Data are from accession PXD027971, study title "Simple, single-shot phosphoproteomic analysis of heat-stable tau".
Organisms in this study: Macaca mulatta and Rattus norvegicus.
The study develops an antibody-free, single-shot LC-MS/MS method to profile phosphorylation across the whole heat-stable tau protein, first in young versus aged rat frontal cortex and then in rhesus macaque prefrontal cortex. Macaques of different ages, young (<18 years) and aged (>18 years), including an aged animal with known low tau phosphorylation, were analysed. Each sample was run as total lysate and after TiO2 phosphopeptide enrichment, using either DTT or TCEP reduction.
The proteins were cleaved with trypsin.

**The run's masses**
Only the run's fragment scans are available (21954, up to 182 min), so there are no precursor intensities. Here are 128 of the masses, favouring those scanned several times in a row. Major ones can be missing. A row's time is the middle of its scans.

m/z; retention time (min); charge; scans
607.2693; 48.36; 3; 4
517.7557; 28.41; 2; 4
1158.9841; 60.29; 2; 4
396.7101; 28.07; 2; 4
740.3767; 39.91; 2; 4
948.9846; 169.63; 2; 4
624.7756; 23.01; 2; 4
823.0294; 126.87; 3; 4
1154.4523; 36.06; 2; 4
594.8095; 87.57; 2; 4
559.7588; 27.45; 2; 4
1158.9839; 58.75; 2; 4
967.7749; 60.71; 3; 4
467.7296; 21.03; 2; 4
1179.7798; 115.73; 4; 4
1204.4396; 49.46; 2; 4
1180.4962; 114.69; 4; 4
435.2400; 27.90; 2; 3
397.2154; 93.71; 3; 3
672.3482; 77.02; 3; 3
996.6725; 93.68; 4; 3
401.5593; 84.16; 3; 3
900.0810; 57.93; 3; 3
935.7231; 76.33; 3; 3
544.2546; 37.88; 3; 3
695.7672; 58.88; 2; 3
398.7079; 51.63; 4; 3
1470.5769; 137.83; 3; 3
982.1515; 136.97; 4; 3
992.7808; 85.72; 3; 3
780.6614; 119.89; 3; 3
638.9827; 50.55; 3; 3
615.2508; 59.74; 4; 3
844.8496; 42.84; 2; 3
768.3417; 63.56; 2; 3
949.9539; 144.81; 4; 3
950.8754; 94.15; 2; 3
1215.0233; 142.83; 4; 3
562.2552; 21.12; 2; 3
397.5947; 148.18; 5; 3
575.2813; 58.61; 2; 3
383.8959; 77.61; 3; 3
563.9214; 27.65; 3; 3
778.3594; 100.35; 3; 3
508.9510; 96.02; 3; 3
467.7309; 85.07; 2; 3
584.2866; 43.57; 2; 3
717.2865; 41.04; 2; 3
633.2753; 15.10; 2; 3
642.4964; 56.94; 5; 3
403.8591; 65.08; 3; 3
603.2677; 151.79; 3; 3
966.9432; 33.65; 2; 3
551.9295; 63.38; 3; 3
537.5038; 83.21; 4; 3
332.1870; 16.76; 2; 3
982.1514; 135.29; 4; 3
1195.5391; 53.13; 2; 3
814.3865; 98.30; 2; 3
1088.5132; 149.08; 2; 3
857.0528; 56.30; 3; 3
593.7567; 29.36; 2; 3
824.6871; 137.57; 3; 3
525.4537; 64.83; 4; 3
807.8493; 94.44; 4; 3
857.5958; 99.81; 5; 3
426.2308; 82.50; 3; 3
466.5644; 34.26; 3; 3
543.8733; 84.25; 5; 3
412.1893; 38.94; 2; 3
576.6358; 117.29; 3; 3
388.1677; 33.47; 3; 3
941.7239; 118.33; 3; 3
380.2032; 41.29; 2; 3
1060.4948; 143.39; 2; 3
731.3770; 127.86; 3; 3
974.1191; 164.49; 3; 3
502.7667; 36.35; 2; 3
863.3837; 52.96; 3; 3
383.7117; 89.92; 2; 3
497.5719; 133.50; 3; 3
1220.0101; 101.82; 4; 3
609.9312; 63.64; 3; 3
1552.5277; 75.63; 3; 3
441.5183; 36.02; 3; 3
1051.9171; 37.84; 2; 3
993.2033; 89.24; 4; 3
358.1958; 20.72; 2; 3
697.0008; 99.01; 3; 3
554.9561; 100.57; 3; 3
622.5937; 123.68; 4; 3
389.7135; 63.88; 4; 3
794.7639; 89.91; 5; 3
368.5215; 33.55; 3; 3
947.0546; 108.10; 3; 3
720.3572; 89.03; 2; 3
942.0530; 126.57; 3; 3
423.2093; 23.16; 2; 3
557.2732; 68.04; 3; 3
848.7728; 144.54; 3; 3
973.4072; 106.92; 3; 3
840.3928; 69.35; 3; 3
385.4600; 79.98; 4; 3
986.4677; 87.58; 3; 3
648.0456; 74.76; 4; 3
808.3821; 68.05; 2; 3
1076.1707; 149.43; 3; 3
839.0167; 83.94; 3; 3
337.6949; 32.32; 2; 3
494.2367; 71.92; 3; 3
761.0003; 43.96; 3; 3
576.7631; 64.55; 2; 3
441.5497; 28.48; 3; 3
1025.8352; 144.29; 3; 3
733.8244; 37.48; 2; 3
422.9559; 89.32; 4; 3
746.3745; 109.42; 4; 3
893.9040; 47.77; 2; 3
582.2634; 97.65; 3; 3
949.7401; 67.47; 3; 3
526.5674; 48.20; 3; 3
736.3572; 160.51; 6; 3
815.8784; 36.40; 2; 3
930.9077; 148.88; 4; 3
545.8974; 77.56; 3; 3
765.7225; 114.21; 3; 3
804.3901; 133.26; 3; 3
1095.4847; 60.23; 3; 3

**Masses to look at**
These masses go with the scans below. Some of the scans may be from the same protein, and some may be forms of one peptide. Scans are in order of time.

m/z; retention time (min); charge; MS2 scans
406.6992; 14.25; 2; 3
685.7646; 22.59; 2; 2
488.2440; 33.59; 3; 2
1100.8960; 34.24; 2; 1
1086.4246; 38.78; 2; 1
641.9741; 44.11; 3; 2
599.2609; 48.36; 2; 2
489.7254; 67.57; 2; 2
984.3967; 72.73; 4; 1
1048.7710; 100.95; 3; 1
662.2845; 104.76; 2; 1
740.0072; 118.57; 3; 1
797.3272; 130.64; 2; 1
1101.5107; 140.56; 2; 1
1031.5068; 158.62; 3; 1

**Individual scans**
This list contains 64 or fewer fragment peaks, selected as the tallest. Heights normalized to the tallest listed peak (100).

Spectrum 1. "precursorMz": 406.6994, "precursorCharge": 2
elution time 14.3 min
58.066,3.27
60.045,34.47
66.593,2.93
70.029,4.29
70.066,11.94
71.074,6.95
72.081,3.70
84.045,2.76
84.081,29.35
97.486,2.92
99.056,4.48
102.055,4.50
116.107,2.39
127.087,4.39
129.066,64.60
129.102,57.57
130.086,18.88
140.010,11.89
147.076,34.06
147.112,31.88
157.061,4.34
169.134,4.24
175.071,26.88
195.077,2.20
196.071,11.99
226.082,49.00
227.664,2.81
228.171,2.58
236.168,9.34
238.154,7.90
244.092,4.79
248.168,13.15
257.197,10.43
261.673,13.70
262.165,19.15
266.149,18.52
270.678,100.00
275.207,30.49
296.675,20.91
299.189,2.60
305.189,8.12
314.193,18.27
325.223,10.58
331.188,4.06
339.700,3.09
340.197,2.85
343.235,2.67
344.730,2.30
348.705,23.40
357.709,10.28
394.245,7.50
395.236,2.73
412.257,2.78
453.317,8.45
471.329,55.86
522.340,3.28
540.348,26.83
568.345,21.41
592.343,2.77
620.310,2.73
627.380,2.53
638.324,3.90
Assigned peaks: no assignments
Call: no confident match

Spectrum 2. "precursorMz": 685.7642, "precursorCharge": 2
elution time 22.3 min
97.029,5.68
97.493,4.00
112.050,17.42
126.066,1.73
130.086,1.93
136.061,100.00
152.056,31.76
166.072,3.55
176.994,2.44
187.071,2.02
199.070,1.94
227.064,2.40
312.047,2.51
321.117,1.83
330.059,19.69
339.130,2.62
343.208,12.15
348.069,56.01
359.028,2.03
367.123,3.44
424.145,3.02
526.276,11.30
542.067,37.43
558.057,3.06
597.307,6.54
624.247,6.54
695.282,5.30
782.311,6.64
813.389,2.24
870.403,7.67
Assigned peaks: 343.208 y(3) +PAR | 624.247 y(6) +GGS(ph) | 695.282 y(7) +A | 782.311 y(8) +S | 526.276 y(6)-H3PO4 | 597.307 y(7)-H3PO4 | 813.389 y(9)-H3PO4 | 870.403 y(10)-H3PO4 | 227.064 b(2)-H2O
Call: EDGTGESAGGS(ph)PAR - 0.90

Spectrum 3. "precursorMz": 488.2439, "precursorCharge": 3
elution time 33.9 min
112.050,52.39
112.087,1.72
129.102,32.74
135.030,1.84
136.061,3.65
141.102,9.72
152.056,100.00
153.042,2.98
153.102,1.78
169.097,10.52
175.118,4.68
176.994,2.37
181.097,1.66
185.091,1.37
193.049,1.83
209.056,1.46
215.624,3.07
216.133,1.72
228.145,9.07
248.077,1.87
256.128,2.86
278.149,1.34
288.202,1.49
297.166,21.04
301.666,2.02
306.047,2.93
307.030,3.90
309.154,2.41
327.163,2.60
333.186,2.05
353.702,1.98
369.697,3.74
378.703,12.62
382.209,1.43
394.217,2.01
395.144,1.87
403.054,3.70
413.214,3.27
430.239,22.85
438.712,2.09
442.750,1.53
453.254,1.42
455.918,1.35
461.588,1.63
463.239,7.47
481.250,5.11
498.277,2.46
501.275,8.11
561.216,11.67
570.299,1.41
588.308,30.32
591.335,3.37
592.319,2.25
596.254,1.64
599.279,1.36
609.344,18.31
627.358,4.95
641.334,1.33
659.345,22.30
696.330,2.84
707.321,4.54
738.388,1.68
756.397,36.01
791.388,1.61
Assigned peaks: 175.118 y(1) +R | 333.186 y(3) +AS | 430.239 y(4) +P | 215.624 y(4)^2 | 501.275 y(5) +A | 588.308 y(6) +S | 659.345 y(7) +A | 756.397 y(8) +P | 378.703 y(8)^2 | 442.750 y(9)^2 +K | 228.145 b(2) +RA | 395.144 b(3) +S(ph) | 707.321 b(6) +PSK | 413.214 y(4)-NH3 | 570.299 y(6)-H2O | 641.334 y(7)-H2O | 738.388 y(8)-H2O | 369.697 y(8)-H2O^2 | 297.166 b(3)-H3PO4 | 394.217 b(4)-H3PO4 | 481.250 b(5)-H3PO4 | 561.216 b(5)-H2O | 609.344 b(6)-H3PO4 | 353.702 b(7)-H3PO4^2 | 141.102 internal PA-CO | 169.097 internal PA | 185.091 internal PS | 216.133 internal SK | 256.128 internal PAS | 327.163 internal PASA | 112.087 immonium R-NH3
Call: RAS(ph)PSKPASAPASR - 0.99

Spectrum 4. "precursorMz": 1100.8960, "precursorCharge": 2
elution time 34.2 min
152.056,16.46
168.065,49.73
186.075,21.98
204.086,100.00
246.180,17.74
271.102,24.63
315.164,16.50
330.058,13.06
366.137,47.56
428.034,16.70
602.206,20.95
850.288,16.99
Assigned peaks: 315.164 b(3) +LNS
Call: LNSS(ph)DDGT(ph)QGC(cam)MGLPC(cam)VVM - 0.25; or LNS(ph)S(ph)DDGTQGC(cam)MGLPC(cam)VVM - 0.20; or LNS(ph)SDDGT(ph)QGC(cam)MGLPC(cam)VVM - 0.15; or other - 0.40

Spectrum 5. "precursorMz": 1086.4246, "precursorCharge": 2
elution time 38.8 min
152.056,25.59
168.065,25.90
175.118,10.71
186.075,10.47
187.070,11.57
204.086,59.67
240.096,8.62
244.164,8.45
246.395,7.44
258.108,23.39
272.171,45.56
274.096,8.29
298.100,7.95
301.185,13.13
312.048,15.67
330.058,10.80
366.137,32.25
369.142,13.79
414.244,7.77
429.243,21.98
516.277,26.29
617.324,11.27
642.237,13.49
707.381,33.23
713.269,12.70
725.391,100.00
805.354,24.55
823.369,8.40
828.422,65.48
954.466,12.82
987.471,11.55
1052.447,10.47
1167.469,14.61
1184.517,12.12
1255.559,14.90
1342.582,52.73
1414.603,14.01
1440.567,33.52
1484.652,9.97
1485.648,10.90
Assigned peaks: 244.164 y(2) +PK | 301.185 y(3) +G | 429.243 y(5) +GA | 516.277 y(6) +S | 617.324 y(7) +T | 828.422 y(9) +PN | 1052.447 y(11) +GS(ph) | 1167.469 y(12) +D | 1440.567 y(15) +SAD | 954.466 y(11)-H3PO4 | 1184.517 y(13)-H3PO4 | 1255.559 y(14)-H3PO4 | 1342.582 y(15)-H3PO4 | 1484.652 y(17)-H3PO4 | 642.237 b(7)-H2O | 713.269 b(8)-H2O | 240.096 internal GEA-H2O | 258.108 internal GEA | 1485.648 y(17)-H3PO4 M+1
Call: SEGEGEAASADDGS(ph)PNTSGAGPK as its M+1 isotope - 0.99

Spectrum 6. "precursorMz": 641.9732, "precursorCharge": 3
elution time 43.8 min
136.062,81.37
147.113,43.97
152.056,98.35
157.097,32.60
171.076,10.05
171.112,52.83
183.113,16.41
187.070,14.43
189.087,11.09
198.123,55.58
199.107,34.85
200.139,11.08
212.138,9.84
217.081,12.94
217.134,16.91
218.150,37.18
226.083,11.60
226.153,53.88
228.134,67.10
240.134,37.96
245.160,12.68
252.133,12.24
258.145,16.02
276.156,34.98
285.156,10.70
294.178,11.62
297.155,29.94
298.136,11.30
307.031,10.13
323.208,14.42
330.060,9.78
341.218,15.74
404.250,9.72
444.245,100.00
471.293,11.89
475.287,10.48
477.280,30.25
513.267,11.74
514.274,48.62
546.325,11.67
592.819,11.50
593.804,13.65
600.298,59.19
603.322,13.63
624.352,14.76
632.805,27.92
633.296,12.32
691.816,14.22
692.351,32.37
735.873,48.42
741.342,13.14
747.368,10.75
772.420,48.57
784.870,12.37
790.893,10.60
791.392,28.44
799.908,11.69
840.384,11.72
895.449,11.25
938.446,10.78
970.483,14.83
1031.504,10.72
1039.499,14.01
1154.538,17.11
Assigned peaks: 147.113 y(1) +K | 276.156 y(2) +E | 404.250 y(3) +K | 475.287 y(4) +A | 546.325 y(5) +A | 772.420 y(7) +PE | 691.816 y(12)^2 | 741.342 y(13)^2 +V | 784.870 y(14)^2 +S | 228.134 b(3) +AGV | 258.145 y(2)-H2O | 970.483 y(9)-H3PO4 | 735.873 y(14)-H3PO4^2 | 799.908 y(15)-H3PO4^2 | 840.384 y(15)-NH3^2 | 200.139 a(3) | 285.156 internal GVQ
Call: AGVQSVGEKES(ph)PEAAKEK - 0.99

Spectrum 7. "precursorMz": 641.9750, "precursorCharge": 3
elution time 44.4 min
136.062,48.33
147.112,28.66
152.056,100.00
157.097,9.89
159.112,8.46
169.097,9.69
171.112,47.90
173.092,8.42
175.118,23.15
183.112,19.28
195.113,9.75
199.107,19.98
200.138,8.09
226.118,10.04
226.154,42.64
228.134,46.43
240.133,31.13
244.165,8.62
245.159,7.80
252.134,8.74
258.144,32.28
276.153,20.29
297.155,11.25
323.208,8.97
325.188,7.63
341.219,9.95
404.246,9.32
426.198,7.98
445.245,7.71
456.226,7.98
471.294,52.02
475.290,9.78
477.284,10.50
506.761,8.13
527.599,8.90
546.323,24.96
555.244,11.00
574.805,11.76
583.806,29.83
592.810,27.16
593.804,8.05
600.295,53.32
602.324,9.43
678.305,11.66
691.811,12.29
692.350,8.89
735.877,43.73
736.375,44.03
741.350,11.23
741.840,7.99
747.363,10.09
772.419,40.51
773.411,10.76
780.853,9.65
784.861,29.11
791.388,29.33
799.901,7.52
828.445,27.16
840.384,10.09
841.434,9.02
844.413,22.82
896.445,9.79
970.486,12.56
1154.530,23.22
Same precursor as scan 6. The peaks in common include that scan's y(2), y(3), y(4), y(5), y(7), y(12)^2, y(13)^2 and y(14)^2.
Assigned peaks: 147.112 y(1) +K | 276.153 y(2) +E | 404.246 y(3) +K | 475.290 y(4) +A | 546.323 y(5) +A | 772.419 y(7) +PE | 691.811 y(12)^2 | 741.350 y(13)^2 +V | 784.861 y(14)^2 +S | 228.134 b(3) +AGV | 258.144 y(2)-H2O | 841.434 y(8)-H3PO4 | 970.486 y(9)-H3PO4 | 692.350 y(13)-H3PO4^2 | 735.877 y(14)-H3PO4^2 | 799.901 y(15)-H3PO4^2 | 840.384 y(15)-NH3^2 | 426.198 b(5)-NH3 | 200.138 a(3) | 736.375 y(14)-H3PO4^2 M+1
Call: AGVQSVGEKES(ph)PEAAKEK - 0.99

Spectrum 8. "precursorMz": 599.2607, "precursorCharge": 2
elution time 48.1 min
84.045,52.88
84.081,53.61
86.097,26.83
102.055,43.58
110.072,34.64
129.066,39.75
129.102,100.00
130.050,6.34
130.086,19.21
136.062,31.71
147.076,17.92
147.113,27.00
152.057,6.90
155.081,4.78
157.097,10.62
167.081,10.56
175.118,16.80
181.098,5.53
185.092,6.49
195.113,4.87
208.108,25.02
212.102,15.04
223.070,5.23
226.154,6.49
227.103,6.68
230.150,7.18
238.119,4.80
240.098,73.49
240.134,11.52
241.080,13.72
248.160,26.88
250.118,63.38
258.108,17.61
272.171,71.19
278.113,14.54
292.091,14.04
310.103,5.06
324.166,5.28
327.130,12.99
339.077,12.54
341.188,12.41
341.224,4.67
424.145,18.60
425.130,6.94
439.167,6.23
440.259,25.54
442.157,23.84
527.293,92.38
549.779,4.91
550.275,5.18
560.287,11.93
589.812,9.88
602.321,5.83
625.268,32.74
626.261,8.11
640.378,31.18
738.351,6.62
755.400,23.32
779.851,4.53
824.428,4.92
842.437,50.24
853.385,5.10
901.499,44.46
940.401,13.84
Assigned peaks: 175.118 y(1) +R | 272.171 y(2) +P | 439.167 y(3) +S(ph) | 625.268 y(5) +SV | 738.351 y(6) +I | 853.385 y(7) +D | 940.401 y(8) +S | 258.108 b(2) +EQ | 341.188 y(3)-H3PO4 | 440.259 y(4)-H3PO4 | 527.293 y(5)-H3PO4 | 640.378 y(6)-H3PO4 | 755.400 y(7)-H3PO4 | 842.437 y(8)-H3PO4 | 240.098 b(2)-H2O | 241.080 b(2)-NH3 | 327.130 b(3)-H2O | 442.157 b(4)-H2O | 102.055 a(1) | 550.275 precursor-H3PO4^2 | 84.045 immonium E-H2O | 86.097 immonium L/I
Call: EQSDISVS(ph)PR - 0.99

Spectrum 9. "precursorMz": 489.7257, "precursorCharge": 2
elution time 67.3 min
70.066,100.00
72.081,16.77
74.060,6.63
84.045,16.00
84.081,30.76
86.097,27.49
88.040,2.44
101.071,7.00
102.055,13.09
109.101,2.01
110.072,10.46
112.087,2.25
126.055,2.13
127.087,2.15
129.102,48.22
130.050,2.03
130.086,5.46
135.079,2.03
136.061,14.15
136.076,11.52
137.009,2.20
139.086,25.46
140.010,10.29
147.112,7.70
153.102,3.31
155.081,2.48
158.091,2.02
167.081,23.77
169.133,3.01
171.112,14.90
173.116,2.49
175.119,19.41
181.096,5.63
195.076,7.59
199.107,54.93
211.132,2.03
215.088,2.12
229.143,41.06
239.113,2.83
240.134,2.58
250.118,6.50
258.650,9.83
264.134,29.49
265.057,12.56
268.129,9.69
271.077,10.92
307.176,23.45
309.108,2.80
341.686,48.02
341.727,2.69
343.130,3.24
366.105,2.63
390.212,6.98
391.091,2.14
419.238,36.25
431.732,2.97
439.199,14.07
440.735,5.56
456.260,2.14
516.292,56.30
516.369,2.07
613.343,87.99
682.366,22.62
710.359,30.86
Assigned peaks: 175.119 y(1) +R | 419.238 y(3) +PF | 516.292 y(4) +P | 258.650 y(4)^2 | 613.343 y(5) +P | 307.176 y(5)^2 | 439.199 y(7)^2 +PS(ph) | 199.107 b(2) +TP | 366.105 b(3) +S(ph) | 158.091 y(1)-NH3 | 682.366 y(6)-H3PO4 | 341.686 y(6)-H3PO4^2 | 390.212 y(7)-H3PO4^2 | 181.096 b(2)-H2O | 268.129 b(3)-H3PO4 | 74.060 a(1) | 171.112 a(2) | 440.735 precursor-H3PO4^2 | 265.057 internal PS(ph) | 70.066 immonium P | 112.087 immonium R-NH3
Call: TPS(ph)PPPFR - 0.99

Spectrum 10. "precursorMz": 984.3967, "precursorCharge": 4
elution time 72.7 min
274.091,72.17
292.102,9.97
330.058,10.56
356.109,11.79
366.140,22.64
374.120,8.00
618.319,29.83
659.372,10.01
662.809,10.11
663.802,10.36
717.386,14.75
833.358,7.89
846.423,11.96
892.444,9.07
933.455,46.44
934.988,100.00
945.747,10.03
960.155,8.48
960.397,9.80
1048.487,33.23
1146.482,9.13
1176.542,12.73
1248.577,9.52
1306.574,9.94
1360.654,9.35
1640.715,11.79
Assigned peaks: 618.319 y(5) | 717.386 y(6) +V | 846.423 y(7) +E | 933.455 y(8) +S | 1048.487 y(9) +D | 1176.542 y(10) +Q | 356.109 internal EED-H2O | 374.120 internal EED
Call: GLS(ph)QEEEDNHSDEDRASEPKS(ph)QEQDSEVNELSR as its M+1 isotope - 0.10; or GLS(ph)QEEEDNHSDEDRAS(ph)EPKSQEQDSEVNELSR as its M+1 isotope - 0.10; or GLSQEEEDNHS(ph)DEDRASEPKS(ph)QEQDSEVNELSR as its M+1 isotope - 0.10; or GLS(ph)QEEEDNHS(ph)DEDRASEPKSQEQDSEVNELSR as its M+1 isotope - 0.10; or other - 0.60

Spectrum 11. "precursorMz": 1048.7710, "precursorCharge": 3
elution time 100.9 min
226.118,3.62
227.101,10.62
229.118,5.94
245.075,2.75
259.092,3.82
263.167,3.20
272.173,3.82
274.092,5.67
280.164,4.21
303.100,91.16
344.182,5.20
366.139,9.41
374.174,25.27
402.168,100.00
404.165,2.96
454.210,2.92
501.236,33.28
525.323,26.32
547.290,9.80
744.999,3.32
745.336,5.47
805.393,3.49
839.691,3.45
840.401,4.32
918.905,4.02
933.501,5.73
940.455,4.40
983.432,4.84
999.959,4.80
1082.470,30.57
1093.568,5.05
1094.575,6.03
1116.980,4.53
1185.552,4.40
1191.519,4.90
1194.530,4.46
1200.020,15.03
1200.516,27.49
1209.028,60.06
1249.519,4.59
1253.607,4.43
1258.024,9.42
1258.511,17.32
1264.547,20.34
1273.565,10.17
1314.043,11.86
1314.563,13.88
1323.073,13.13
Assigned peaks: 272.173 y(2) +PR | 525.323 y(4) +PR | 263.167 y(4)^2 | 933.501 y(8) | 918.905 y(15)^2 | 983.432 y(16)^2 +E | 1082.470 y(18)^2 +PT | 1258.024 y(21)^2 +PSS(ph) | 303.100 b(2) +(ac)-ME | 402.168 b(3) +V | 501.236 b(4) +V | 1116.980 y(19)-H3PO4^2 | 1209.028 y(21)-H3PO4^2 | 1249.519 y(21)-NH3^2 | 1273.565 y(22)-H3PO4^2 | 1314.043 y(22)-NH3^2 | 1323.073 y(23)-H3PO4^2 | 374.174 a(3) | 227.101 internal EP | 229.118 internal EV | 259.092 internal EE
Call: (ac)-MEVVEPSS(ph)PTEEEEEEEEHAAEPRPR - 0.85; or other - 0.15

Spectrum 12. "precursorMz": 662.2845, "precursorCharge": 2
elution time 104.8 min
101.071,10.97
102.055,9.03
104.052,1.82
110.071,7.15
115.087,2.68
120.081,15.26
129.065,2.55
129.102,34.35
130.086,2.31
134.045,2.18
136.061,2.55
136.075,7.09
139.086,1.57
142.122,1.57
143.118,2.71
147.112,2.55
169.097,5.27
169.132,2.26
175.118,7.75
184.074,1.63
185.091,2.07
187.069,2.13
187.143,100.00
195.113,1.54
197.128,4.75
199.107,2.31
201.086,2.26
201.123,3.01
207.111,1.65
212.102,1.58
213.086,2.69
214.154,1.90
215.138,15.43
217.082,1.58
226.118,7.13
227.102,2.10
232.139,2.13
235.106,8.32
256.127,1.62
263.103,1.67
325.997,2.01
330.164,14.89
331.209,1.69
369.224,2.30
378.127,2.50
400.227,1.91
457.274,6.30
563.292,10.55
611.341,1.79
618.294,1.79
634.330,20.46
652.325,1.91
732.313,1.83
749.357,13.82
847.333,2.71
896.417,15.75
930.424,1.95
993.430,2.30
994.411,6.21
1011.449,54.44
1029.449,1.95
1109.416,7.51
Assigned peaks: 175.118 y(1) +R | 232.139 y(2) +G | 331.209 y(3) +V | 732.313 y(6) +AYS(ph) | 847.333 y(7) +D | 994.411 y(8) +F | 1109.416 y(9) +D | 215.138 b(2) +TI | 330.164 b(3) +D | 400.227 y(4)-H3PO4 | 563.292 y(5)-H3PO4 | 634.330 y(6)-H3PO4 | 749.357 y(7)-H3PO4 | 896.417 y(8)-H3PO4 | 1011.449 y(9)-H3PO4 | 197.128 b(2)-H2O | 187.143 a(2) | 187.069 internal DA | 207.111 internal AY-CO | 235.106 internal AY | 263.103 internal DF | 378.127 internal DFD | 120.081 immonium F | 136.075 immonium Y
Call: TIDFDAYS(ph)VGR - 0.99

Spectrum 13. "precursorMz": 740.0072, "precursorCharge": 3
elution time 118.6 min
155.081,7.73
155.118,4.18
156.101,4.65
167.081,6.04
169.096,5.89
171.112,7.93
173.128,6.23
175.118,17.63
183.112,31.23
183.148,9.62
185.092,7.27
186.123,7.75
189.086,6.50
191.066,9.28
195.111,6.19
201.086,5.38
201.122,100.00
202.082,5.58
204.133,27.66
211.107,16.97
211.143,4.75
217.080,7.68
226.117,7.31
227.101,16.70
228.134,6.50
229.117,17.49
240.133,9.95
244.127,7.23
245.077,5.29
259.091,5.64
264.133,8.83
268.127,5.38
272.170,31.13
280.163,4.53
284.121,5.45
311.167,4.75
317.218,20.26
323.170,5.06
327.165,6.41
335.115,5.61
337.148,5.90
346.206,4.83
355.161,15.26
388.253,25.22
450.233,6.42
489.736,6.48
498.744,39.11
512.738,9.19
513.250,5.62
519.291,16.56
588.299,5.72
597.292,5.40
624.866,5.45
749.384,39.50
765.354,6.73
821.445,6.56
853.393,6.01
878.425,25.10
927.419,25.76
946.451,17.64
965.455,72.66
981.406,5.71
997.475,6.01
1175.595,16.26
Assigned peaks: 204.133 y(2) +GK | 317.218 y(3) +L | 388.253 y(4) +A | 519.291 y(5) +M | 749.384 y(7) +TE | 878.425 y(8) +E | 965.455 y(9) +S | 1175.595 y(11) +PL | 588.299 y(11)^2 | 229.117 b(2) +EV | 186.123 y(2)-H2O | 946.451 y(18)-H3PO4^2 | 211.107 b(2)-H2O | 268.127 b(3)-H2O | 355.161 b(4)-H2O | 201.122 a(2) | 171.112 internal LG | 183.148 internal PL-CO | 189.086 internal SE-CO | 211.143 internal PL | 217.080 internal SE | 244.127 internal KD
Call: EVGSLKDM(ox)S(ph)PLSETEMALGK - 0.70; or EVGS(ph)LKDM(ox)SPLSETEMALGK - 0.15

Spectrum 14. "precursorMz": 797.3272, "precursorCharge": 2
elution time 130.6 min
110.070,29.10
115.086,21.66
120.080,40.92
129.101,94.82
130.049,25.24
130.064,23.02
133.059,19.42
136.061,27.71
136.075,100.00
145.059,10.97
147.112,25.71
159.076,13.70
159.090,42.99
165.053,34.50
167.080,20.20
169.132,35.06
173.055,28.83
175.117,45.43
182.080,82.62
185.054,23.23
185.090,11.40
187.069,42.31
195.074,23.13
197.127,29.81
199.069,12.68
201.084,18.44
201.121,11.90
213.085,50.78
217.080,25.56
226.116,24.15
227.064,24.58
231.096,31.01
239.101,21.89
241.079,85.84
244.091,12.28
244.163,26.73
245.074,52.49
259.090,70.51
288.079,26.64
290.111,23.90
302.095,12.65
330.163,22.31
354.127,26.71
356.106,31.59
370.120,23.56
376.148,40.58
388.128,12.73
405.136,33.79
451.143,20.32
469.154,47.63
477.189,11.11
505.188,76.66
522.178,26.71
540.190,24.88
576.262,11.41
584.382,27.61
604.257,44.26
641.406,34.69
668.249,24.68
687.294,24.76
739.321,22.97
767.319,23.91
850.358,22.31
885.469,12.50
Assigned peaks: 182.080 y(1) +Y | 239.101 y(2) +G | 354.127 y(3) +D | 469.154 y(4) +D | 540.190 y(5) +A | 376.148 b(3) +YPD | 668.249 b(5) +YE | 767.319 b(6) +V | 451.143 y(4)-H2O | 522.178 y(5)-H2O | 850.358 b(7)-H2O | 739.321 a(6) | 288.079 internal DDG | 302.095 internal ADD | 330.163 internal EVT | 505.188 internal PDYE | 604.257 internal PDYEV | 136.075 immonium Y | 159.090 immonium W
Call: YPDYEVTWADDGY - 0.90

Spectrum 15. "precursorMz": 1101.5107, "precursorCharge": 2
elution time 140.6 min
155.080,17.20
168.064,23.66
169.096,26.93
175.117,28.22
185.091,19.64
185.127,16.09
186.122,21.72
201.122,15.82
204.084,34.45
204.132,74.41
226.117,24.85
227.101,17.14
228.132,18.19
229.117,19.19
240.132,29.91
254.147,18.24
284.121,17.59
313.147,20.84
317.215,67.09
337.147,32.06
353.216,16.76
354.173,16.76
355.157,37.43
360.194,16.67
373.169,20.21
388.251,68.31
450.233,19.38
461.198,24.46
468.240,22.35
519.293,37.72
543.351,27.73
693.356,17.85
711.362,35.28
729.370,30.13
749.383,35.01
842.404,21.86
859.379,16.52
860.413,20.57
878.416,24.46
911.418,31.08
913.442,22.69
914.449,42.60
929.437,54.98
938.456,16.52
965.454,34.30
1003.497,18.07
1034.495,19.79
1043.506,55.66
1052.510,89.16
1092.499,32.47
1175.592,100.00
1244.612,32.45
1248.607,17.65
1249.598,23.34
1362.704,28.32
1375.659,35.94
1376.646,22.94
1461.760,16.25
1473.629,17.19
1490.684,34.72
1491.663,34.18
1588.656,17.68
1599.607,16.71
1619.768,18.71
Assigned peaks: 204.132 y(2) +GK | 317.215 y(3) +L | 388.251 y(4) +A | 519.293 y(5) +M | 749.383 y(7) +TE | 878.416 y(8) +E | 965.454 y(9) +S | 1175.592 y(11) +PL | 1473.629 y(13) +MS(ph) | 1588.656 y(14) +D | 229.117 b(2) +EV | 373.169 b(4) +GS | 729.370 b(7) +LKD | 860.413 b(8) +M | 186.122 y(2)-H2O | 1244.612 y(12)-H3PO4 | 1375.659 y(13)-H3PO4 | 1490.684 y(14)-H3PO4 | 938.456 y(18)-H3PO4^2 | 355.157 b(4)-H2O | 468.240 b(5)-H2O | 711.362 b(7)-H2O | 842.404 b(8)-H2O | 929.437 b(9)-H3PO4 | 201.122 a(2) | 1052.510 precursor-H3PO4^2 | 1092.499 precursor-H2O^2 | 185.127 internal AL
Call: EVGSLKDMS(ph)PLSETEMALGK - 0.99

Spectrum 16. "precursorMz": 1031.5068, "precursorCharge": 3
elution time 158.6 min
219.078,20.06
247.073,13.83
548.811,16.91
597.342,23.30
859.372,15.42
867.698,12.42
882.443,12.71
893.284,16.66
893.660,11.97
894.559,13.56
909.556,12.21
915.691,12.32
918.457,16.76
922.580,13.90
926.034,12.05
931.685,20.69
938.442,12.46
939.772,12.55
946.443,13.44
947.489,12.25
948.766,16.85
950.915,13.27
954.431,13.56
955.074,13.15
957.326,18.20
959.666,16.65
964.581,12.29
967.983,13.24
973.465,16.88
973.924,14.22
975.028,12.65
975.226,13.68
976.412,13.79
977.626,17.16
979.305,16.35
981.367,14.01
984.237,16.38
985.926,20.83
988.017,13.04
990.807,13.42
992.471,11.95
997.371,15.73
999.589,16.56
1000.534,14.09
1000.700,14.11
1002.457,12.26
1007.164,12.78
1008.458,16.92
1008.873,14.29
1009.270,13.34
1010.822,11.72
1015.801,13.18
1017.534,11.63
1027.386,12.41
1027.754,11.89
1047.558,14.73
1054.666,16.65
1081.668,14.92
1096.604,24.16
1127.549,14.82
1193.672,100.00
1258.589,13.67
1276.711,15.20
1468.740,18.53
Assigned peaks: 999.589 y(9) | 1096.604 y(10) +P | 548.811 y(10)^2 | 1193.672 y(11) +P | 597.342 y(11)^2 | 247.073 b(2) +DM | 1276.711 y(12)-H2O | 219.078 a(2)
Call: DMS(ph)PLSETEMALGKDLTPPPETEVALIK - 0.25; or DMSPLSETEMALGKDLT(ph)PPPETEVALIK - 0.20; or DMSPLS(ph)ETEMALGKDLTPPPETEVALIK - 0.10; or other - 0.45

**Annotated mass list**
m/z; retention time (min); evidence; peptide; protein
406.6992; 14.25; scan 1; unassigned; -
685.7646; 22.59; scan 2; EDGTGESAGGS(ph)PAR; Syntaphilin (G7N2Q8)
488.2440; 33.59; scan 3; RAS(ph)PSKPASAPASR; MAP4
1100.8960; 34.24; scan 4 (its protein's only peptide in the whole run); LNSS(ph)DDGT(ph)QGC(cam)MGLPC(cam)VVM (only a guess); NRAS, if the peptide is right (rests on one peptide)
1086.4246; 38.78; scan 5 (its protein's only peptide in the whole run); SEGEGEAASADDGS(ph)PNTSGAGPK as its M+1 isotope; BRISC and BRCA1-A complex member 1 (G7NMR0) (rests on one peptide)
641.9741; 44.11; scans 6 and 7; AGVQSVGEKES(ph)PEAAKEK; E3 ligase CCCH-type zinc finger domain-containing protein (G7NPH6)
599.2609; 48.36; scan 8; EQSDISVS(ph)PR; RSRC2
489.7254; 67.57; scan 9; TPS(ph)PPPFR; RSRC2
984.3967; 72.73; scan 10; GLS(ph)QEEEDNHSDEDRASEPKS(ph)QEQDSEVNELSR as its M+1 isotope (only a guess); E3 ligase CCCH-type zinc finger domain-containing protein (G7NPH6), if the peptide is right
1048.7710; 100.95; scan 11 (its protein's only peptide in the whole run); (ac)-MEVVEPSS(ph)PTEEEEEEEEHAAEPRPR; BRISC and BRCA1-A complex member 1 (G7NMR0) (rests on one peptide)
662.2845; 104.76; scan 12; TIDFDAYS(ph)VGR; CRMP1
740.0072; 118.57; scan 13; EVGSLKDM(ox)S(ph)PLSETEMALGK (site uncertain); MAP4
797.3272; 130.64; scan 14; YPDYEVTWADDGY; Phpt1
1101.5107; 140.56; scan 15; EVGSLKDMS(ph)PLSETEMALGK; MAP4
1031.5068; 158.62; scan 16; DMS(ph)PLSETEMALGKDLTPPPETEVALIK (only a guess); MAP4, if the peptide is right

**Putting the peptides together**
- Scans 3, 13 and 15: 2 peptides of Microtubule-associated protein (MAP4, F7BEU8). These scans cover residues 482-501 and 1913-1926 of its 2279 residues. Scan 16 may belong here too.
- Scans 5 and 11: 2 peptides of BRISC and BRCA1-A complex member 1 (EGK_10294, G7NMR0). These scans cover residues 1-26 and 49-71 of its 369 residues.
- Scans 8 and 9: 2 peptides of Arginine/serine-rich coiled-coil protein 2 (RSRC2, H9ZCK2). These scans cover residues 25-34 and 220-227 of its 435 residues.